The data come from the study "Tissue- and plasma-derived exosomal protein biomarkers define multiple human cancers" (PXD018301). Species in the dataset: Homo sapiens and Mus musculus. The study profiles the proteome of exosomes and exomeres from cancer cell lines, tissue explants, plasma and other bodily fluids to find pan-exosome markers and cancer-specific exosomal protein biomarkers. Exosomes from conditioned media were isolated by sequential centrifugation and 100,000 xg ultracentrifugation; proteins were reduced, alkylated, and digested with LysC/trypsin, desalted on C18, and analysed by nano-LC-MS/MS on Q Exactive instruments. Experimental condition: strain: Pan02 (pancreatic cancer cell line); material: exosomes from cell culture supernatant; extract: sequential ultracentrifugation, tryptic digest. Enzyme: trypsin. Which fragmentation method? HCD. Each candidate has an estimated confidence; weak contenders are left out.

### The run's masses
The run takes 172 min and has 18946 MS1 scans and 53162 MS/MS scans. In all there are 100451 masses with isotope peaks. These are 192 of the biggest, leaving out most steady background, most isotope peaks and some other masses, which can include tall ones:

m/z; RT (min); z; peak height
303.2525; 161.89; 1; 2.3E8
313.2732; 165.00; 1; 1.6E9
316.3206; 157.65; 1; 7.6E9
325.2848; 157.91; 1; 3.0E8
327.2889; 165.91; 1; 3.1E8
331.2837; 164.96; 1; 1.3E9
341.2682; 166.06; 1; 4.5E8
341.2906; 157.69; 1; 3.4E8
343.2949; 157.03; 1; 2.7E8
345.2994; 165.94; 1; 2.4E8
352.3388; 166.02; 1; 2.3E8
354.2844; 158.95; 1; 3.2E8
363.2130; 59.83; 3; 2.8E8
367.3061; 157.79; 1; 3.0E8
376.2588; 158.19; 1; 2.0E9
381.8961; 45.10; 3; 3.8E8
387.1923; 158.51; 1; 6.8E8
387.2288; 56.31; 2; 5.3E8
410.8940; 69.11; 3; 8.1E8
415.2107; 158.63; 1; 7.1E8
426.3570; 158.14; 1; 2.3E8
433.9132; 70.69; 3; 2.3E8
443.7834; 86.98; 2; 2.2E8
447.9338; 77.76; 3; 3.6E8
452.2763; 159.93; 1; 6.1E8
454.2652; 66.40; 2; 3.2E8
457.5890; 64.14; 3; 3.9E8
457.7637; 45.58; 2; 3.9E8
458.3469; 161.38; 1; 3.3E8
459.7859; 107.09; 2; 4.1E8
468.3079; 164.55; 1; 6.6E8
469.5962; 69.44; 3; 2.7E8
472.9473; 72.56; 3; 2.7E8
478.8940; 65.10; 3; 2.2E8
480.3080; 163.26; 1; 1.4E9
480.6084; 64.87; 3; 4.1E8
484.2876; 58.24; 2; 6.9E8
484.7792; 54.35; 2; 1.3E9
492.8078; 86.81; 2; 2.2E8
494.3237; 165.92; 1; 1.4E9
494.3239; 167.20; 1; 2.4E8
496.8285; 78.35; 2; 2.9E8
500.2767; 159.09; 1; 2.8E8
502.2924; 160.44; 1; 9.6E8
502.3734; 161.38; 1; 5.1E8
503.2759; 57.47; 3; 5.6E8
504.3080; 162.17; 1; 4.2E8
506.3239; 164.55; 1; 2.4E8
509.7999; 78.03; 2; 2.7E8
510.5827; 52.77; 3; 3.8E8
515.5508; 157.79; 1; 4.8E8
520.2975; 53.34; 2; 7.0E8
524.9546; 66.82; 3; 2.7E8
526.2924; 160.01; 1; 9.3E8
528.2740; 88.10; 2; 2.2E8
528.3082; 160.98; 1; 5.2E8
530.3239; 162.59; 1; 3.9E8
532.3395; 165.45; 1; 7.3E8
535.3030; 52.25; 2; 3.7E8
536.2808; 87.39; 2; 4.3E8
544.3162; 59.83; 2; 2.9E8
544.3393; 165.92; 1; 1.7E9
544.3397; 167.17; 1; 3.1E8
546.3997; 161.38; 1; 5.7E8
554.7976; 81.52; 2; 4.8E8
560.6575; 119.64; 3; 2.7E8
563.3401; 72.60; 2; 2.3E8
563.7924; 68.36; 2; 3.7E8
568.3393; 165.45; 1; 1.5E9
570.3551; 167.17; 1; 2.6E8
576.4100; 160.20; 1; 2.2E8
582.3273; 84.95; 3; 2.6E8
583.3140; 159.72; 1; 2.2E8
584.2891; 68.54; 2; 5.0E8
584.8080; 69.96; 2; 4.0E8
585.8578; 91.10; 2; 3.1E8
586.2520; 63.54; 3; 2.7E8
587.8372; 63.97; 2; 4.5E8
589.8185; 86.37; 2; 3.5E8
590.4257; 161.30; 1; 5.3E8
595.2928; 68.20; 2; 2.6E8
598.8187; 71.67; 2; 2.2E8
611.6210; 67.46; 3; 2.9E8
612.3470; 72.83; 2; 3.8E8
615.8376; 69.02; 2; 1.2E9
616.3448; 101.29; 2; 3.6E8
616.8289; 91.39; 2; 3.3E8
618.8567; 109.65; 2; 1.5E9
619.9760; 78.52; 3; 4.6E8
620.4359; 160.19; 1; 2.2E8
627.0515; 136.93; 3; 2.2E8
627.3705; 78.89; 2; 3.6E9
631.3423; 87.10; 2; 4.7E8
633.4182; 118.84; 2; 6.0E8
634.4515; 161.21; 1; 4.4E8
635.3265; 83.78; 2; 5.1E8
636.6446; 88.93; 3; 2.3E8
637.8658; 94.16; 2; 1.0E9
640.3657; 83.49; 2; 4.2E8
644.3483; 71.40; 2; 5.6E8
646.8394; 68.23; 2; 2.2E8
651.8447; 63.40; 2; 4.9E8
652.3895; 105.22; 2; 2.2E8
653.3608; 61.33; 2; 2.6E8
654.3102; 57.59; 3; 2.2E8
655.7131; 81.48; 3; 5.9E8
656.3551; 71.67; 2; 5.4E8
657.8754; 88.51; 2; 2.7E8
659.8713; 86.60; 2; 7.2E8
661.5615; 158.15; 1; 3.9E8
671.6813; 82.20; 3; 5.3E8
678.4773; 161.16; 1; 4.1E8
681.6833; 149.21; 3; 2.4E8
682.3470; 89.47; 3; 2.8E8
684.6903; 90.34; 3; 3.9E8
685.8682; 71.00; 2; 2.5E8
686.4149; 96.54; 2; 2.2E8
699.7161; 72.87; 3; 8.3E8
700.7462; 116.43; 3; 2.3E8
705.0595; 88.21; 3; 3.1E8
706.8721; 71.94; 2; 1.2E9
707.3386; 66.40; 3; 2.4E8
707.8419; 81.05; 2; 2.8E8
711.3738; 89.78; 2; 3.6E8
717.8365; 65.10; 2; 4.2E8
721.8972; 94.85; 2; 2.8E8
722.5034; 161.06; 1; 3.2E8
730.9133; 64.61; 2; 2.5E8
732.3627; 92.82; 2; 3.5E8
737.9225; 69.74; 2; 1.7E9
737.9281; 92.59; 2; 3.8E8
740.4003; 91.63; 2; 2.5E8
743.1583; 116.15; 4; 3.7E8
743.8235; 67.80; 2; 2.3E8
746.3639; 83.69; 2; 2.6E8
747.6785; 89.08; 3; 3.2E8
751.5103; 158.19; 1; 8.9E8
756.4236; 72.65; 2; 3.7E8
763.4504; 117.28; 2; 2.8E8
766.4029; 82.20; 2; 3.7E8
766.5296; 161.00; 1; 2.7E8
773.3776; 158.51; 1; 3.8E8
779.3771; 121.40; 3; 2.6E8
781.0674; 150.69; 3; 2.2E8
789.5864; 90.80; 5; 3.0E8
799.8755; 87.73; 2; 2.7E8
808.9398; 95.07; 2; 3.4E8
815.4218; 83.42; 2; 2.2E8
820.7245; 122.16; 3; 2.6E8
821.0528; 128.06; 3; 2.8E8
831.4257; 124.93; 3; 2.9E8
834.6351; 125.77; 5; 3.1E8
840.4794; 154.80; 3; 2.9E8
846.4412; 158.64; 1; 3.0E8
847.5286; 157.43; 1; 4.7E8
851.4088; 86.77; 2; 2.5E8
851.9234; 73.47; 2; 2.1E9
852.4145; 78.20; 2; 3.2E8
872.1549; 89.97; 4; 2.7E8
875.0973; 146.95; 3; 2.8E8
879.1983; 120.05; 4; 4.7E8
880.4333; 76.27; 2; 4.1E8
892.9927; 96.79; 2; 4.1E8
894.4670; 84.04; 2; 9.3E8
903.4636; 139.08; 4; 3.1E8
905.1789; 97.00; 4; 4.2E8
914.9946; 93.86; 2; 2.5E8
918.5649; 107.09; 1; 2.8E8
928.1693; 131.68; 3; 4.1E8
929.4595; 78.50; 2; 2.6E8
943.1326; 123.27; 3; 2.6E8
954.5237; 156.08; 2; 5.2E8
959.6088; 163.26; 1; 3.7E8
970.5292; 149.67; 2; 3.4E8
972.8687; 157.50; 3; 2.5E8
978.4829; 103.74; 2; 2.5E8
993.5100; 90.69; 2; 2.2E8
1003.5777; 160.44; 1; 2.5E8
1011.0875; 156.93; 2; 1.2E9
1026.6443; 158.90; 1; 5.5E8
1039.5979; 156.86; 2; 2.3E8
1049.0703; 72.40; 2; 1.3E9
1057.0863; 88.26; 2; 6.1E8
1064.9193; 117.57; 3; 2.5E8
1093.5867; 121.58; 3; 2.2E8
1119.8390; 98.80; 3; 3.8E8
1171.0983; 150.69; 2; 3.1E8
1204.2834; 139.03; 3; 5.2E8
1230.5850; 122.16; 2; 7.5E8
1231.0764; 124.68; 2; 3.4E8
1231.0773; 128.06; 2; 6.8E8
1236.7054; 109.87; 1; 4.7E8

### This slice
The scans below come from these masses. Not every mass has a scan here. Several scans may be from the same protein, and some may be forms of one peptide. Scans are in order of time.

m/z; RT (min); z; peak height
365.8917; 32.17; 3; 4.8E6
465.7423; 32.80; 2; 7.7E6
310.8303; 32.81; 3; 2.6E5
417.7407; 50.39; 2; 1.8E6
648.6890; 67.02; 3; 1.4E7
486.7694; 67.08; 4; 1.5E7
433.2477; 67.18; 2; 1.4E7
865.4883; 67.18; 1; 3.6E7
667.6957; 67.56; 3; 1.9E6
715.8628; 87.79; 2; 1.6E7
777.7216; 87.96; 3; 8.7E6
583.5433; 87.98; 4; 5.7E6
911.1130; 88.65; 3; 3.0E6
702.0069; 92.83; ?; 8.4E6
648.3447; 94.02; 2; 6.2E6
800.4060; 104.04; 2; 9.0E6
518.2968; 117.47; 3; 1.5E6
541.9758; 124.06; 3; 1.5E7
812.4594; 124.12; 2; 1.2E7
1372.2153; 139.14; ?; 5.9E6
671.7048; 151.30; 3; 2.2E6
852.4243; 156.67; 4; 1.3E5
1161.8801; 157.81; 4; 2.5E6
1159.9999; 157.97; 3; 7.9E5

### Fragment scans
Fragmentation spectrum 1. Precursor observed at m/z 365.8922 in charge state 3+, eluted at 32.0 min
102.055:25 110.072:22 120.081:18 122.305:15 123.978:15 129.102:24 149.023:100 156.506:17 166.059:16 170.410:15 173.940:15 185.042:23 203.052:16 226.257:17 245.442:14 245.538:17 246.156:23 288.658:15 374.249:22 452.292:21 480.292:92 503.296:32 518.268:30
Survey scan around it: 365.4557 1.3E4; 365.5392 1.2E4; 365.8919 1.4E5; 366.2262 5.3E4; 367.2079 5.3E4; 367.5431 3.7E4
Top hit: KFLNLRFR as its M+2 isotope
Assignment confidence: 30%
Explained peaks:
mz,ion
503.296,b4
120.081,imm(F)

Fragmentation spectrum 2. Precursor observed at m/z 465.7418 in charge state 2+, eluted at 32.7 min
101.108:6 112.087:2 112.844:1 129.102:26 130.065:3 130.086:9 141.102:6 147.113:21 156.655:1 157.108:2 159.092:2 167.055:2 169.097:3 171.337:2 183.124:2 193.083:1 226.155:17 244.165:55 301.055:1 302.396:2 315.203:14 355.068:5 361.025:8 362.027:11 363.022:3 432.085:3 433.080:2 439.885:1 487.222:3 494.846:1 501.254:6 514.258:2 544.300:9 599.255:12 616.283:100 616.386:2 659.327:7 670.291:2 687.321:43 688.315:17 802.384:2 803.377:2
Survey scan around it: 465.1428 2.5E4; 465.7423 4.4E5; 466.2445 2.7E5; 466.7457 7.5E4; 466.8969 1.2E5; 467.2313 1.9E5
Top hit: RASWDAPK
Assignment confidence: 98%
Explained peaks:
mz,ion
616.283,b5
244.165,y2
687.321,b6
129.102,y1-H2O
147.113,y1
226.155,y2-H2O
315.203,y3
599.255,b5-NH3
130.086,y1-NH3
659.327,a6
101.108,imm(K)
141.102,int. AP-CO
501.254,b4
169.097,int. AP
112.087,imm(R-NH3)
670.291,b6-NH3
159.092,imm(W)

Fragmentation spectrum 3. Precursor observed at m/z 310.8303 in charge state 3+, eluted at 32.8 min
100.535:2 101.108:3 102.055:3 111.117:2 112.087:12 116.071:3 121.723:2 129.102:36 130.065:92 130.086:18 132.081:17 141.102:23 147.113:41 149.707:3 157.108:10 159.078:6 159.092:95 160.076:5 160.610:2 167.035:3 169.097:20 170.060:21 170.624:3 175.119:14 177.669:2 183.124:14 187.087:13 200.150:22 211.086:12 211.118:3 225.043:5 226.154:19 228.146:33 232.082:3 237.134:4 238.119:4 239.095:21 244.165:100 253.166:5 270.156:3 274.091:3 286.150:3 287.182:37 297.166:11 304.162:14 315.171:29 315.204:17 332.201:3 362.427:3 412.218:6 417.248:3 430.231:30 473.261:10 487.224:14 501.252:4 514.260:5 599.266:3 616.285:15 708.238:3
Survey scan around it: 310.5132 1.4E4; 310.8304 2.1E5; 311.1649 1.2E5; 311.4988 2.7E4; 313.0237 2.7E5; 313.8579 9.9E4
Same neutral mass as scan 2, in a different charge state and at about the same time. The peaks in common include scan 2's b4, b5, y1, y2 and y3.
Top hit: RASWDAPK
Assignment confidence: 99%
Explained peaks:
mz,ion
244.165,y2
159.092,imm(W)
147.113,y1
287.182,a3
129.102,y1-H2O
228.146,b2
430.231,y4
141.102,int. AP-CO
200.150,a2
169.097,int. AP
226.154,y2-H2O
130.086,y1-NH3
315.204,y3
616.285,b5
112.087,imm(R-NH3)
297.166,b3-H2O
473.261,a4
159.078,int. AS
412.218,y4-H2O
501.252,b4
599.266,b5-NH3
101.108,imm(K)
211.118,b2-NH3

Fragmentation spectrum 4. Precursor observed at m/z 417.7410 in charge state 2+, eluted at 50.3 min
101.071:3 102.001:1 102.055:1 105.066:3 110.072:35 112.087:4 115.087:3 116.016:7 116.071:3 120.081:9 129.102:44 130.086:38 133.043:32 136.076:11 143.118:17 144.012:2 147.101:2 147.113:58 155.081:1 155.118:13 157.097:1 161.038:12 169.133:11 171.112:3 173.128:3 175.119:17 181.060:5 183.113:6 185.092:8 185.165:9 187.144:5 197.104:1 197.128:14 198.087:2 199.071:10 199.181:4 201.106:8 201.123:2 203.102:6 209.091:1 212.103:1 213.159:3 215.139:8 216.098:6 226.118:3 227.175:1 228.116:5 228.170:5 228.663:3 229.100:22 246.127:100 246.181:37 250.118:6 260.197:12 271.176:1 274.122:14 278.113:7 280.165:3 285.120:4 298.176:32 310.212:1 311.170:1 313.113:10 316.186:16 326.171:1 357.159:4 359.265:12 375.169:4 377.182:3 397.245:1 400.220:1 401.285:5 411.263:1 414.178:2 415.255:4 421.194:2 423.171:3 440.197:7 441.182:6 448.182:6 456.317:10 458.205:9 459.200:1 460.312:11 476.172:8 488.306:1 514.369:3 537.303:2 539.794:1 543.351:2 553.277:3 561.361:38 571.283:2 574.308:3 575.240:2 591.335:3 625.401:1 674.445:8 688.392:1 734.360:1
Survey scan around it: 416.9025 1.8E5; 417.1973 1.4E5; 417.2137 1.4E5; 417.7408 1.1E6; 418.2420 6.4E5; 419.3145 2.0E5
Top hit: C[Carbamidomethyl]LTTIVK
Assignment confidence: 99%
Explained peaks:
mz,ion
246.127,a2
147.113,y1
129.102,y1-H2O
130.086,y1-NH3
561.361,y5
246.181,y2
298.176,int. LTT-H2O
133.043,a1
316.186,int. LTT
274.122,b2
197.128,int. LT-H2O
359.265,y3
460.312,y4
458.205,b4-H2O
185.165,int. IV-CO
674.445,y6
185.092,int. TT-H2O
215.139,int. LT
203.102,int. TT
187.144,int. LT-CO
228.170,y2-H2O
375.169,b3
415.255,int. TTIV
357.159,b3-H2O
213.159,int. IV
543.351,y5-H2O

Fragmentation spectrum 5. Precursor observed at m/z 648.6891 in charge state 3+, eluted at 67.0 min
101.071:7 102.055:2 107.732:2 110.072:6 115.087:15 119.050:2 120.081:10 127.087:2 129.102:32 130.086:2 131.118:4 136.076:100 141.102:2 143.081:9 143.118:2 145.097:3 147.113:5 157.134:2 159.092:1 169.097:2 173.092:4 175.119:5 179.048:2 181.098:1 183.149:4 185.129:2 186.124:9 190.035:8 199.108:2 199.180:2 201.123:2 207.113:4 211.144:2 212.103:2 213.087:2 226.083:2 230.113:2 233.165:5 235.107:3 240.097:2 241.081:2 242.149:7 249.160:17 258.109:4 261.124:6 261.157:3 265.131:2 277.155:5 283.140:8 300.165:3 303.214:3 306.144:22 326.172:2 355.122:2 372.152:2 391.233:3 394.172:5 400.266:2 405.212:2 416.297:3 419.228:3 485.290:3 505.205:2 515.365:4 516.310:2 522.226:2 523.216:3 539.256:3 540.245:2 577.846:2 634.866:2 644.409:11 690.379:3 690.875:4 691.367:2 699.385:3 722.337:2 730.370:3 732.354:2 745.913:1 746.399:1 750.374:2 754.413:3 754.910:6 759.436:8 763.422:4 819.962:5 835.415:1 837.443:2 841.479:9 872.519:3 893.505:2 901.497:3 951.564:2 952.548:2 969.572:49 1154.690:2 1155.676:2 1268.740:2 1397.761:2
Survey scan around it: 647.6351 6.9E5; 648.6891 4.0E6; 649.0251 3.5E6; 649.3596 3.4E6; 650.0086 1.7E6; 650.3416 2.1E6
Top hit: AAYLQENGKPLDEVLRK
Assignment confidence: 99%
Explained peaks:
mz,ion
136.076,imm(Y)
969.572,y8
129.102,y1-H2O
306.144,b3
249.160,int. YL-CO
115.087,a2
644.409,y5
186.124,int. GK
143.081,b2
759.436,y6
242.149,int. LQ
101.071,imm(Q)
754.910,y13-NH3++
277.155,int. YL
819.962,y14++
147.113,y1
763.422,y13++
207.113,int. AY-CO
258.109,int. QE
183.149,int. PL-CO
690.875,y12-NH3++
515.365,y4
699.385,y12++
416.297,y3
303.214,y2
235.107,int. AY
754.413,y13-H2O++
485.290,y8++
690.379,y12-H2O++
419.228,b4
300.165,int. NGK
391.233,a4
901.497,y15++
872.519,y7
1154.690,y10
1268.740,y11
952.548,y8-NH3
405.212,int. YLQ
240.097,int. QE-H2O
230.113,int. QE-CO
102.055,imm(E)
130.086,y1-NH3
634.866,y11++
951.564,y8-H2O
211.144,int. PL
326.172,int. PLD
577.846,y10++
1397.761,y12
372.152,int. QEN

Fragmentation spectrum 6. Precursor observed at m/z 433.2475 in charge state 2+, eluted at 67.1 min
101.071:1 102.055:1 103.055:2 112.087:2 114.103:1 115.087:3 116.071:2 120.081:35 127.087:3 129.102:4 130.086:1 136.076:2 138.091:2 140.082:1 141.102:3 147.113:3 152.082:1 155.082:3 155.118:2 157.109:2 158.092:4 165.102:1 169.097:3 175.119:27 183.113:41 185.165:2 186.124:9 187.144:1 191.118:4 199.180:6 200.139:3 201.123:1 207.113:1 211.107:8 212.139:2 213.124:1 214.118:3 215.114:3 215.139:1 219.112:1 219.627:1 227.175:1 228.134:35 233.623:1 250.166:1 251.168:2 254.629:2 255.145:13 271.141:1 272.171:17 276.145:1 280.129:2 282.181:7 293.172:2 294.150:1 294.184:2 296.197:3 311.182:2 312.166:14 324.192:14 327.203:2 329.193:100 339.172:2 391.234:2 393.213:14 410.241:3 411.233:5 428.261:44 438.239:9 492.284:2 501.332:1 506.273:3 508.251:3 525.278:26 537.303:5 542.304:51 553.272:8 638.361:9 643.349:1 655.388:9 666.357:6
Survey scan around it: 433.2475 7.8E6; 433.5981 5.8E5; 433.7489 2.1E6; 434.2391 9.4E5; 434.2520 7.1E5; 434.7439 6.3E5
Top hit: [Gln->pyro-Glu]-QVLNVGPR
Assignment confidence: 99%
Explained peaks:
mz,ion
329.193,y3
542.304,y5
428.261,y4
183.113,a2
228.134,int. LN
175.119,y1
525.278,y5-NH3
272.171,y2
312.166,y3-NH3
324.192,b3
255.145,y2-NH3
638.361,y6-NH3
655.388,y6
186.124,int. NV-CO
438.239,b4
211.107,b2
537.303,b5
411.233,y4-NH3
158.092,y1-NH3
200.139,int. LN-CO
127.087,int. GP-CO
410.241,a4
296.197,a3
214.118,int. NV
155.082,int. GP
112.087,imm(R-NH3)
311.182,y3-H2O
157.109,y1-H2O
327.203,int. VLN
101.071,imm(Q)
271.141,int. NVG

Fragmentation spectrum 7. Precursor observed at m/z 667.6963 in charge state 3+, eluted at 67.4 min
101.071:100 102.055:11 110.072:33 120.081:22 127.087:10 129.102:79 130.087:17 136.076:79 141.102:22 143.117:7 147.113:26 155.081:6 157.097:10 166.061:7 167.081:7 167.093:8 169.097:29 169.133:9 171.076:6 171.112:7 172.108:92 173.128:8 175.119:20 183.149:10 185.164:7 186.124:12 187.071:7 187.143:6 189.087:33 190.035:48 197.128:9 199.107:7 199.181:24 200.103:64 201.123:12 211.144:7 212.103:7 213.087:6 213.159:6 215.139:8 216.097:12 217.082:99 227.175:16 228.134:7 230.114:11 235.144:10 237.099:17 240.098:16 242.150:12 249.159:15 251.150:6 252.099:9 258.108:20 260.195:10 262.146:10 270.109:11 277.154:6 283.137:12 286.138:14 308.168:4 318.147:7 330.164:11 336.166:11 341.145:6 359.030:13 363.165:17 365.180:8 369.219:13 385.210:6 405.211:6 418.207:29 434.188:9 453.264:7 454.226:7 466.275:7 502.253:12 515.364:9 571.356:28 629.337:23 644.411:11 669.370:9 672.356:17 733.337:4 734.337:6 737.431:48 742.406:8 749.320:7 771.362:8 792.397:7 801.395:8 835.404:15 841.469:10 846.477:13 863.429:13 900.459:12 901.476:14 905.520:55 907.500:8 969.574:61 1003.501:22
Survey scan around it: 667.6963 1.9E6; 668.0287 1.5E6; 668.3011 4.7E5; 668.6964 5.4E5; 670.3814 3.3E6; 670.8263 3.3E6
Top hit: [Carbamidomethyl]-AAYLQENGKPLDEVLRK
Assignment confidence: 40%
Explained peaks:
mz,ion
101.071,a1
172.108,a2
129.102,y1-H2O
136.076,imm(Y)
200.103,b2
969.574,y8
147.113,y1
363.165,b3
130.087,y1-NH3
644.411,y5
102.055,imm(E)
515.364,y4
742.406,y6-NH3
405.211,int. YLQ

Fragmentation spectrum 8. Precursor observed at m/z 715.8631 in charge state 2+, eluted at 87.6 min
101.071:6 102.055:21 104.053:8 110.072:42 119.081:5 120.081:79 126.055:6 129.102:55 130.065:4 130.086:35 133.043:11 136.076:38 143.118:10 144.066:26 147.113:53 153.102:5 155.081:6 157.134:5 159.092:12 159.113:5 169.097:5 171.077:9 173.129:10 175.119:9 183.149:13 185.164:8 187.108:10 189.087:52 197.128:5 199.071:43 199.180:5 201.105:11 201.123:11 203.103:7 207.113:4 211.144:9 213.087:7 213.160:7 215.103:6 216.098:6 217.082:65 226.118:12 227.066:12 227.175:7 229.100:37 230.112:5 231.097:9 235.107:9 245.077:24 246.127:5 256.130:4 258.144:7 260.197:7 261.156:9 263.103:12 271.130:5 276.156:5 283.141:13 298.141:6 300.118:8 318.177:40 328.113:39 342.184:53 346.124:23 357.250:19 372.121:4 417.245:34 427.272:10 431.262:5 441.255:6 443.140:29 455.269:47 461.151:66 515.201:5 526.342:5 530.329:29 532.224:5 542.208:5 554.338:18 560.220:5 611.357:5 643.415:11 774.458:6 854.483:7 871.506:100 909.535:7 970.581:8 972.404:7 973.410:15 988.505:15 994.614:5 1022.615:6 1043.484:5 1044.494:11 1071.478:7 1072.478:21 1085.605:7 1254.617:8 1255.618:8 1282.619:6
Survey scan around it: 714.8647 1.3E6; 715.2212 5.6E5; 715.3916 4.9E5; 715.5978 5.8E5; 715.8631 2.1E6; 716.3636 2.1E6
Top hit: DTEDVPMILVGNK
Assignment confidence: 99%
Explained peaks:
mz,ion
871.506,y8
461.151,b4
217.082,b2
129.102,y1-H2O
147.113,y1
342.184,int. PMI
189.087,a2
455.269,int. PMIL
199.071,b2-H2O
318.177,y3
328.113,b3-H2O
229.100,int. PM
130.086,y1-NH3
417.245,y4
443.140,b4-H2O
530.329,y5
245.077,int. ED
346.124,b3
102.055,imm(E)
554.338,int. PMILV
227.066,int. ED-H2O
643.415,y6
201.105,int. PM-CO
187.108,int. DV-CO
231.097,int. TE
261.156,y2
970.581,y9
185.164,int. LV-CO
104.053,imm(M)
227.175,int. IL
213.087,int. TE-H2O
854.483,y8-NH3
1085.605,y10
203.103,int. TE-CO
213.160,int. LV
774.458,y7
441.255,int. VPMI
215.103,int. DV
542.208,b5-H2O
532.224,a5
199.180,int. IL-CO
197.128,int. VP
560.220,b5
611.357,int. PMILVG

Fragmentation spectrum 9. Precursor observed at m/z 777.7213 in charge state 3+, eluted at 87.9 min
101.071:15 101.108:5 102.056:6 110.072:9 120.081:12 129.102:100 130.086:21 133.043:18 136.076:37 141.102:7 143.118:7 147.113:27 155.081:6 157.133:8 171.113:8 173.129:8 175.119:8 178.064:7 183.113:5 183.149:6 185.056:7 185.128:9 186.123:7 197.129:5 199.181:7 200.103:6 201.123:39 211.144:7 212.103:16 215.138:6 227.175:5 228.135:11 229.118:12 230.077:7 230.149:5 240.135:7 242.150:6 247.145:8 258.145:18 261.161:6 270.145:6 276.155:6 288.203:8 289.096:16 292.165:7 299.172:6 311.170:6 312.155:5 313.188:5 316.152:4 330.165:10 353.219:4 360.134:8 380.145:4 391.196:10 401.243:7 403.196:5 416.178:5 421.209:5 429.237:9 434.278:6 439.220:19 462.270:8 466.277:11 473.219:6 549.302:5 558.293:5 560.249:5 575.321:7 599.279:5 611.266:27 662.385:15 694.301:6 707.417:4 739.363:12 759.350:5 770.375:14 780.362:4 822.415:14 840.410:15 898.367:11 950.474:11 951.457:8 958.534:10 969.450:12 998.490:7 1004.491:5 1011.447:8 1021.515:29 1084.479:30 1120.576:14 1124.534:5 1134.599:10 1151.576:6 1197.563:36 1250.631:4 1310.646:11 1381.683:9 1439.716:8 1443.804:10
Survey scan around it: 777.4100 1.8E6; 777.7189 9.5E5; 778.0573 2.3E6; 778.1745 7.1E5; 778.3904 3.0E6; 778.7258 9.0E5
Top hit: KYGISLC[Carbamidomethyl]QAILDETKGDYEK
Assignment confidence: 99%
Explained peaks:
mz,ion
129.102,y1-H2O
136.076,imm(Y)
1197.563,y10
1084.479,y9
1021.515,b9
611.266,y5
147.113,y1
130.086,y1-NH3
439.220,y3
258.145,y2-H2O
133.043,imm(C(cam))
662.385,b6
840.410,y7
101.071,imm(Q)
822.415,b7
739.363,y6
969.450,y8
1310.646,y11
950.474,b8
1134.599,b10
1381.683,y12
462.270,b4
360.134,int. C[Carbamidomethyl]QA
292.165,b2
276.155,y2
102.056,imm(E)
473.219,int. LC[Carbamidomethyl]QA
434.278,a4
599.279,y10++
421.209,y3-H2O
549.302,b5
403.196,b7-NH3++
313.188,int. QAI
101.108,a1
1004.491,b9-NH3

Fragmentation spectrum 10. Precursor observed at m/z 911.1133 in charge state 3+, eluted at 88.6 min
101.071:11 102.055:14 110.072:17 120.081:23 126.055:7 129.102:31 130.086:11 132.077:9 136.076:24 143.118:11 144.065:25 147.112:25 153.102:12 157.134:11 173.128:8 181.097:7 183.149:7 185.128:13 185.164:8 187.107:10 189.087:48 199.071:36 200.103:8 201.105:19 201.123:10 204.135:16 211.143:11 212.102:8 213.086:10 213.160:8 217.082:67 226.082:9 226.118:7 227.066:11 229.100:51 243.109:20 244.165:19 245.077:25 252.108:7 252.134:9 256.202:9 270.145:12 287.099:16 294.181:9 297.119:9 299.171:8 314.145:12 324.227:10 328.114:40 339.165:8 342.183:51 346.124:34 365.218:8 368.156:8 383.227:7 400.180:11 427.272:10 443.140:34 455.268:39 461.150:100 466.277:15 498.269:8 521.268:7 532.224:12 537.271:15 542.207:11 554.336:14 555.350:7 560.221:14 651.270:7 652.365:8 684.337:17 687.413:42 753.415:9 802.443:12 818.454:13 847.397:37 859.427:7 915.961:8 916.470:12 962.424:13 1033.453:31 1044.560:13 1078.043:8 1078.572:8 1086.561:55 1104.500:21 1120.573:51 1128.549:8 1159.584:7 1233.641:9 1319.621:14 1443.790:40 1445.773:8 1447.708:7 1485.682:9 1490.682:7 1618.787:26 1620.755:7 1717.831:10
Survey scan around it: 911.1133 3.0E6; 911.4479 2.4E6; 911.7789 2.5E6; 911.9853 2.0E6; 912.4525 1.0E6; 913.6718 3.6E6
Compared with scan 8, this peptide measures about 1300.61 Da heavier. Shared peaks include that scan's b2, b3, b4, b5 and y1. Moved by the same mass: scan 8's y3 to 1618.787 (y14 here), y4 to 1717.831 (y15 here).
Top hit: DTEDVPMILVGNKC[Carbamidomethyl]DLEDERVVGK
Assignment confidence: 99%
Explained peaks:
mz,ion
461.150,b4
217.082,b2
1086.561,y19++
342.183,int. PMI
189.087,a2
687.413,y6
328.114,b3-H2O
455.268,int. PMIL
199.071,b2-H2O
443.140,b4-H2O
346.124,b3
129.102,y1-H2O
1618.787,y14
147.112,y1
204.135,y2
1319.621,y11
560.221,b5
102.055,imm(E)
554.336,int. PMILV
1044.560,y9
916.470,y16++ 13C
802.443,y7
532.224,a5
542.207,b5-H2O
130.086,y1-NH3
187.107,y2-NH3
1717.831,y15
915.961,y16++
1078.043,y19-NH3++
1159.584,y10
1447.708,y12
859.427,y15++

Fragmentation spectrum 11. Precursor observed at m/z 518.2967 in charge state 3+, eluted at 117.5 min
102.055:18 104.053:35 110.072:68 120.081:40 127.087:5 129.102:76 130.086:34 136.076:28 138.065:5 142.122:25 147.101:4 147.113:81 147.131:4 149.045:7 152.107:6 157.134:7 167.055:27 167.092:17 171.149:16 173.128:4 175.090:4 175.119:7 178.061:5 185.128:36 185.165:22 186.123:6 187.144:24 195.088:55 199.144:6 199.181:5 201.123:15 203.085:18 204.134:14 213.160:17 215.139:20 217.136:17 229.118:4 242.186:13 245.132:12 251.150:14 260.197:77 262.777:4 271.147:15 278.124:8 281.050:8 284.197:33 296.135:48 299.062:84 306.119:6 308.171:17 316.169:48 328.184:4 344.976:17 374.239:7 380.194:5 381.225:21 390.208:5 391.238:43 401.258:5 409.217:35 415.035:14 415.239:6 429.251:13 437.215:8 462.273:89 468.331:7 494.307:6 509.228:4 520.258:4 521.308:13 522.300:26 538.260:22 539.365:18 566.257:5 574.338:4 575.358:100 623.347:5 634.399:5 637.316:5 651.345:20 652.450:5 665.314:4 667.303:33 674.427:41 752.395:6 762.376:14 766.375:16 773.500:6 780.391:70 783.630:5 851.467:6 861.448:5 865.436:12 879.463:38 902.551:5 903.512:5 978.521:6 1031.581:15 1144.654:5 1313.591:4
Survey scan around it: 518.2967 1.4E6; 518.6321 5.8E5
Top hit: LTGHLEEVVLAMLK
Assignment confidence: 99%
Explained peaks:
mz,ion
575.358,y5
462.273,y4
147.113,y1
260.197,y2
129.102,y1-H2O
780.391,b7
110.072,imm(H)
195.088,int. GH
296.135,int. TGH
316.169,int. LAM
391.238,y3
674.427,y6
879.463,b8
185.128,int. LA
104.053,imm(M)
409.217,b4
130.086,y1-NH3
284.197,int. VLA
522.300,b5
187.144,a2
185.165,int. VL-CO
381.225,a4
215.139,b2
651.345,b6
102.055,imm(E)
203.085,int. AM
308.171,int. GHL
213.160,int. VL
217.136,int. ML-CO
167.092,int. GH-CO
171.149,int. VV-CO
1031.581,y9
201.123,int. EV-CO
762.376,b7-H2O
251.150,int. HL
242.186,y2-H2O
429.251,int. LAML
245.132,int. ML
437.215,int. GHLE
278.124,int. TGH-H2O
157.134,int. LA-CO
494.307,a5
752.395,a7
773.500,y7
199.144,int. VV
851.467,a8
978.521,b9
415.239,int. VLAM
623.347,a6
861.448,b8-H2O
1144.654,y10
902.551,y8
380.194,int. HLE
229.118,int. EV
175.090,int. AM-CO
328.184,int. EVV

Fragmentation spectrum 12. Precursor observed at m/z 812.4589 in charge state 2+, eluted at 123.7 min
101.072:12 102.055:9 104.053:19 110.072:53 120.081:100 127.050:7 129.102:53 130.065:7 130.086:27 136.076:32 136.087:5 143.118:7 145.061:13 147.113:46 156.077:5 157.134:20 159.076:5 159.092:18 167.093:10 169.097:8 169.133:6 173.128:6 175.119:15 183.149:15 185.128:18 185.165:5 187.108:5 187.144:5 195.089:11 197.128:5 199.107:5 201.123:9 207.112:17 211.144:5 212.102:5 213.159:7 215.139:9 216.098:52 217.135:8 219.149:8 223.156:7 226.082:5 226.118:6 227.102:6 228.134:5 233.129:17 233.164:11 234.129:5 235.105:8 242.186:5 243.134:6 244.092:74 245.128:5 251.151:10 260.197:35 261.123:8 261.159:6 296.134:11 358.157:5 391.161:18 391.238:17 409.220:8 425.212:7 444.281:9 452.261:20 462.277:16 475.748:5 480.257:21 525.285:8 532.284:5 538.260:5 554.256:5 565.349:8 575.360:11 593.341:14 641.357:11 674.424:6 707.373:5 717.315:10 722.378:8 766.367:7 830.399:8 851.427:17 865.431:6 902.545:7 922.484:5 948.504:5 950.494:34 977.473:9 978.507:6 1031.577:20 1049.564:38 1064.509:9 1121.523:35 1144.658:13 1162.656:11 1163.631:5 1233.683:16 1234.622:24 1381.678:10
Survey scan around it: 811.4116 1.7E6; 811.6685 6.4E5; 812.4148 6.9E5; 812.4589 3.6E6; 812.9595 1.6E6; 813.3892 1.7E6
Against scan 11, the neutral mass is about 71.03 Da heavier. Shared peaks include that scan's y2, y3, y4, y5, y6, y8, y9 and y10. Moved by the same mass: scan 11's b4 to 480.257 (b5 here), b5 to 593.341 (b6 here), b6 to 722.378 (b7 here), b7 to 851.427 (b8 here), b8 to 950.494 (b9 here).
Top hit: ALTGHLEEVVLAMLK
Assignment confidence: 99%
Explained peaks:
mz,ion
110.072,imm(H)
129.102,y1-H2O
147.113,y1
1049.564,b10
260.197,y2
950.494,b9
130.086,y1-NH3
480.257,b5
157.134,a2
452.261,a5
1031.577,y9
104.053,imm(M)
185.128,b2
391.238,y3
851.427,b8
462.277,y4
1233.683,b12
593.341,b6
1144.658,y10
1162.656,b11
575.360,y5
296.134,int. TGH
102.055,imm(E)
525.285,b10++
722.378,b7
565.349,a6
409.220,int. LTGH
902.545,y8
674.424,y6
242.186,y2-H2O
475.748,b9++

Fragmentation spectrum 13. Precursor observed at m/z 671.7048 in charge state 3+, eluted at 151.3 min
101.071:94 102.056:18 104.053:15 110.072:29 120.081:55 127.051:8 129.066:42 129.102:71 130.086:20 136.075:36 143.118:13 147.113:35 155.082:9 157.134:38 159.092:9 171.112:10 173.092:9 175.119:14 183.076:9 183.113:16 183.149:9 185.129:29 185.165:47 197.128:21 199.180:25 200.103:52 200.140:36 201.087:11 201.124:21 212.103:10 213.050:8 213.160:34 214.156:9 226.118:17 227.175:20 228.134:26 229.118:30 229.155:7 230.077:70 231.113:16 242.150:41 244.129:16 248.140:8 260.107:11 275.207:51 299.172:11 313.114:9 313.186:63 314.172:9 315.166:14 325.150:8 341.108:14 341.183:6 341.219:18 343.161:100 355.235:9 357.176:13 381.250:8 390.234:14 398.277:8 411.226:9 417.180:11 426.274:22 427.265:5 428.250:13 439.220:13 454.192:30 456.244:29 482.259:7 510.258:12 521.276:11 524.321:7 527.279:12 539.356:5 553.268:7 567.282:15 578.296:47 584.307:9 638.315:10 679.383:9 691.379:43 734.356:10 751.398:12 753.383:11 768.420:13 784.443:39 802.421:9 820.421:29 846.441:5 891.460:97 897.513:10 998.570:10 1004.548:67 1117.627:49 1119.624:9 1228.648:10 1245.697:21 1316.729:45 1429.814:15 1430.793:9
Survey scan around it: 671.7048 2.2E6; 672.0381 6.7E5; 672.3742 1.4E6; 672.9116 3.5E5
Top hit: GALDNLLAQLIAELGMDKK
Assignment confidence: 99%
Explained peaks:
mz,ion
343.161,int. LDN
891.460,y8
101.071,a2
129.102,y1-H2O
1004.548,y9
313.186,int. LAQ
275.207,y2
1117.627,y10
578.296,y5
1316.729,y12
691.379,y6
129.066,b2
242.150,b3
147.113,y1
454.192,b5-NH3
456.244,int. LDNL
820.421,y7
1245.697,y11
130.086,y1-NH3
102.056,imm(E)
341.219,int. NLL
104.053,imm(M)
1429.814,y13
567.282,b6-NH3
390.234,y3
768.420,b8
357.176,b4
751.398,b8-NH3
417.180,int. LGMD
521.276,y4
1228.648,y11-NH3
214.156,a3
584.307,b6
679.383,b7-H2O
355.235,int. QLI
314.172,int. IAE

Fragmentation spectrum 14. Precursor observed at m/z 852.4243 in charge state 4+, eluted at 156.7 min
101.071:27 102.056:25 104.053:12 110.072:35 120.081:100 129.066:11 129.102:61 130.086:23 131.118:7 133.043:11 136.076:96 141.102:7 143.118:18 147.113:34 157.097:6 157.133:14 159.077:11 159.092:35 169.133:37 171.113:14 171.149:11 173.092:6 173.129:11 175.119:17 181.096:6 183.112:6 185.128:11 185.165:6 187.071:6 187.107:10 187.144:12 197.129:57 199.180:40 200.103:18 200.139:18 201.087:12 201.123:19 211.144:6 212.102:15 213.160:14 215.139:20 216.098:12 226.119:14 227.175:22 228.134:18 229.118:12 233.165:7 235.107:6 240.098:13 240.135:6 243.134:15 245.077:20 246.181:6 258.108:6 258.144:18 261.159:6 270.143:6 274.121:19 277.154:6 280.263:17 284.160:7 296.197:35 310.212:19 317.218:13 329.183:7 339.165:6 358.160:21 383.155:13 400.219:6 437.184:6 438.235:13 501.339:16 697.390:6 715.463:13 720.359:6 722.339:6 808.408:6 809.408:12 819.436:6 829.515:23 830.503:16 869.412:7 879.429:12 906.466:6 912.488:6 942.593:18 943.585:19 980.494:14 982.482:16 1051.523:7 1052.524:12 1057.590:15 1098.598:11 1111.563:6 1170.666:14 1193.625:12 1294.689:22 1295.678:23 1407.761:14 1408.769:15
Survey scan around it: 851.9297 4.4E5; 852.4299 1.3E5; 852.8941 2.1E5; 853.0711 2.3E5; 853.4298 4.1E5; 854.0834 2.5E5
Top hit: QQVLDLLTSYLDELSVAGEC[Carbamidomethyl]AAEYLALYQK as its M+3 isotope
Assignment confidence: 25%
Not ruled out: Q[Deamidated]QVLDLLTSYLDELSVAGEC[Carbamidomethyl]AAEYLALYQK as its M+2 isotope - 20%; QQ[Deamidated]VLDLLTSYLDELSVAGEC[Carbamidomethyl]AAEYLALYQK as its M+2 isotope - 15%
A deamidated peptide is hard to tell from a heavier isotope of the unmodified one.
Explained peaks for the first candidate:
mz,ion
136.076,imm(Y)
129.102,y1-H2O
147.113,y1
101.071,a1
102.056,imm(E)
130.086,y1-NH3
258.144,y2-NH3
438.235,y3
240.098,b2-NH3
133.043,imm(C(cam))
1098.598,y9
697.390,b6
339.165,b3-NH3

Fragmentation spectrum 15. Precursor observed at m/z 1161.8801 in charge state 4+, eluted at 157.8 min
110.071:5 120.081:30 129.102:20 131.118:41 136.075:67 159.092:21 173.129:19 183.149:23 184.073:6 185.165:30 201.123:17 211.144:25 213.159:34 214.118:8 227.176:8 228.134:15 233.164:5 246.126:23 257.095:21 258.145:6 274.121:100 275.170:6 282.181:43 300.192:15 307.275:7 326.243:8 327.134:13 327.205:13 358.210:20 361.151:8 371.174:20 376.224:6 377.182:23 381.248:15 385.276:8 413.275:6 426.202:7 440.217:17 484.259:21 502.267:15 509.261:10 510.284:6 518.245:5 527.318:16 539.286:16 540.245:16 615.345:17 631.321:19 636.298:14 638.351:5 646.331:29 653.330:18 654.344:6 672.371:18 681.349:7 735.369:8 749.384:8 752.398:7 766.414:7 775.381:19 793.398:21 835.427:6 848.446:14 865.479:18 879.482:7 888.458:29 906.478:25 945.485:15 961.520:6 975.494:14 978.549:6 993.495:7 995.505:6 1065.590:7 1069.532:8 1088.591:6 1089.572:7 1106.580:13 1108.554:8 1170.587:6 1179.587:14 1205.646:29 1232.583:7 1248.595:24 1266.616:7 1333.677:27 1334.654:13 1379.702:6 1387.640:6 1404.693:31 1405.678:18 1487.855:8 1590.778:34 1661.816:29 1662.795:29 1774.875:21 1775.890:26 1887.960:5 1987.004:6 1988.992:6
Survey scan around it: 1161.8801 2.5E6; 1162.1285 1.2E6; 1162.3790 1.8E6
Top hit: IC[Carbamidomethyl]PLFSGIGYASIVIVSLLNVYYIVILAWATYYLFHSFQK as its M+2 isotope
Assignment confidence: 95%
Explained peaks:
mz,ion
274.121,b2
136.075,imm(Y)
282.181,int. SIV-H2O
1590.778,y12
213.159,int. IV
1404.693,y11
120.081,imm(F)
185.165,int. IV-CO
888.458,b8
646.331,y5
1661.816,y13
1775.890,y14 13C
211.144,int. PL
906.478,y7
1248.595,b12-H2O
246.126,a2
377.182,int. NVY
183.149,int. PL-CO
1774.875,y14
159.092,imm(W)
484.259,b4
793.398,y6
371.174,b3
358.210,int. PLF
129.102,y1-H2O
631.321,b5
173.129,int. SI-CO
775.381,b7
615.345,int. PLFSGI
201.123,int. SI
440.217,int. YYI
540.245,int. NVYY
539.286,int. VYYI
945.485,b9
228.134,int. LN
300.192,int. SIV
502.267,int. PLFSG
1179.587,b11
327.134,int. YY
327.205,int. LNV
1108.554,b10
214.118,int. NV
1069.532,y8
227.176,int. LL
326.243,int. IVI
426.202,int. VYY
1266.616,b12
1088.591,y27+++
1379.702,b13
258.145,y2-NH3
275.170,y2
376.224,int. YIV
413.275,int. SIVI
1887.960,y15
518.245,int. C[Carbamidomethyl]PLF
110.071,imm(H)

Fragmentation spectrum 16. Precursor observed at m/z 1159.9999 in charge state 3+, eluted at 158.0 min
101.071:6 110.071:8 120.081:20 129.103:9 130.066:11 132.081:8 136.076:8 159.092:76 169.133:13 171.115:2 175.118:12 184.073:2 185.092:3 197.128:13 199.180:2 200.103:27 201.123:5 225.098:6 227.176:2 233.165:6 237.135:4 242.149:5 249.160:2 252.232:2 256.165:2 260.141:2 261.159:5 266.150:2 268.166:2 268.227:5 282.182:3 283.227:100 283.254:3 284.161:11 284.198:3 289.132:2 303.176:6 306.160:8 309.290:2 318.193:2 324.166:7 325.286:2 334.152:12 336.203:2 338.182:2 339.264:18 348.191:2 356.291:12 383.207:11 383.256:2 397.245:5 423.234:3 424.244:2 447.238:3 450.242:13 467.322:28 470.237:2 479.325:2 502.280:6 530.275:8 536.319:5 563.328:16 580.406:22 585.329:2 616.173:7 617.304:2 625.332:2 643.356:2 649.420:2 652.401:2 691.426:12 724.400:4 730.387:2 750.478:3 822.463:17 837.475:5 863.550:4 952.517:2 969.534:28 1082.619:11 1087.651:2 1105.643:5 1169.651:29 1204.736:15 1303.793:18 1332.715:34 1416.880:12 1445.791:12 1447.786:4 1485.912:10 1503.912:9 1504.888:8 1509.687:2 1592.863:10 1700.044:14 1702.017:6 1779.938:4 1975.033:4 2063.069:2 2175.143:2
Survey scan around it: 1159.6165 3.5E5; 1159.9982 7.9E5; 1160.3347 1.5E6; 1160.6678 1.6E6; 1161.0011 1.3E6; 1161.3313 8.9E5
Top hit: [Myristoyl]-GAQLSTLSHVVLSPVWFIYSLFMKLFQR
Assignment confidence: 85%
Explained peaks:
mz,ion
159.092,imm(W)
1332.715,y10
1169.651,y9
969.534,y7
467.322,b3
200.103,int. AQ
580.406,b4
120.081,imm(F)
1303.793,b11
339.264,b2
822.463,y6
563.328,y4
1204.736,b10
1700.044,b15
169.133,int. PV-CO
450.242,y3
197.128,int. PV
691.426,y5
1416.880,b12
334.152,int. WF
175.118,y1
1445.791,y11
284.161,int. SPV
383.207,int. PVW
1082.619,y8
1592.863,y12
1485.912,b13-H2O
1503.912,b13
306.160,int. WF-CO
530.275,int. PVWF
136.076,imm(Y)
110.071,imm(H)
324.166,int. SHV
233.165,int. FI-CO
101.071,imm(Q)
225.098,int. SH
303.176,y2
242.149,int. QL
261.159,int. FI
1105.643,b9
397.245,int. VLSP
268.227,b1
201.123,int. LS
237.135,int. HV
863.550,b7-H2O
1975.033,y15
185.092,int. SP
447.238,int. WFI
423.234,int. SHVV
750.478,b6-H2O
266.150,int. SPV-H2O
470.237,int. SPVW
1087.651,b9-H2O
643.356,int. PVWFI
952.517,y7-NH3
585.329,y9++
652.401,b11++
338.182,int. LSH
348.191,int. SLF
649.420,b5-H2O
336.203,int. HVV
260.141,int. MK

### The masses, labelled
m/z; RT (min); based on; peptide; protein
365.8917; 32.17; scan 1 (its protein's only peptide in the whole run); KFLNLRFR as its M+2 isotope (only a guess); AHNAK2, if the peptide is right (rests on one peptide)
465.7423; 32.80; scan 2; RASWDAPK; env
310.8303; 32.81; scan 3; RASWDAPK; env
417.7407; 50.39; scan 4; C[Carbamidomethyl]LTTIVK; Anxa1
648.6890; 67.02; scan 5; AAYLQENGKPLDEVLRK; Anxa1
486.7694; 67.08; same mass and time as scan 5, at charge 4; AAYLQENGKPLDEVLRK; Anxa1
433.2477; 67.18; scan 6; [Gln->pyro-Glu]-QVLNVGPR; env
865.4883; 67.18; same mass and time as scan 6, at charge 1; [Gln->pyro-Glu]-QVLNVGPR; env
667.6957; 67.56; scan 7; [Carbamidomethyl]-AAYLQENGKPLDEVLRK (only a guess); Anxa1, if the peptide is right
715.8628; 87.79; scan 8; DTEDVPMILVGNK; Rap1a
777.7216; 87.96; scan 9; KYGISLC[Carbamidomethyl]QAILDETKGDYEK; Anxa1
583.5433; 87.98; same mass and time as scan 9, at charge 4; KYGISLC[Carbamidomethyl]QAILDETKGDYEK; Anxa1
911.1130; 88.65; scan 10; DTEDVPMILVGNKC[Carbamidomethyl]DLEDERVVGK; Rap1a
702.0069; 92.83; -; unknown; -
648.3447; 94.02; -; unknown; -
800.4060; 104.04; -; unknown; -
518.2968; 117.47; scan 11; LTGHLEEVVLAMLK; Anxa1
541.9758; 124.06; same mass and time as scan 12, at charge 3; ALTGHLEEVVLAMLK; Anxa1
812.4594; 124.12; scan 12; ALTGHLEEVVLAMLK; Anxa1
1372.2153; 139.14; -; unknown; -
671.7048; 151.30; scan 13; GALDNLLAQLIAELGMDKK; Ubr4
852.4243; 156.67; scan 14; QQVLDLLTSYLDELSVAGEC[Carbamidomethyl]AAEYLALYQK as its M+3 isotope (only a guess); Ubr4, if the peptide is right
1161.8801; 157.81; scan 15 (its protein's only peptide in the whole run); IC[Carbamidomethyl]PLFSGIGYASIVIVSLLNVYYIVILAWATYYLFHSFQK as its M+2 isotope; Slc6a6 (rests on one peptide)
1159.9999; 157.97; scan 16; [Myristoyl]-GAQLSTLSHVVLSPVWFIYSLFMKLFQR; Cyb5r3

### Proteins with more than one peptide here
- Scans 2, 3 and 6: 2 peptides of Putative envelope protein (env, G4V4Z0). These scans cover residues 198-205 and 228-235 of its 645 residues.
- Scans 4, 5, 9, 11 and 12: 5 peptides of Annexin A1 (Anxa1, P10107). These scans cover residues 82-113, 263-269 and 318-337 of its 346 residues. Scan 7 may belong here too.
- Scans 8 and 10: 2 peptides of Ras-related protein Rap-1A (Rap1a, P62835). These scans cover residues 105-128 of its 184 residues.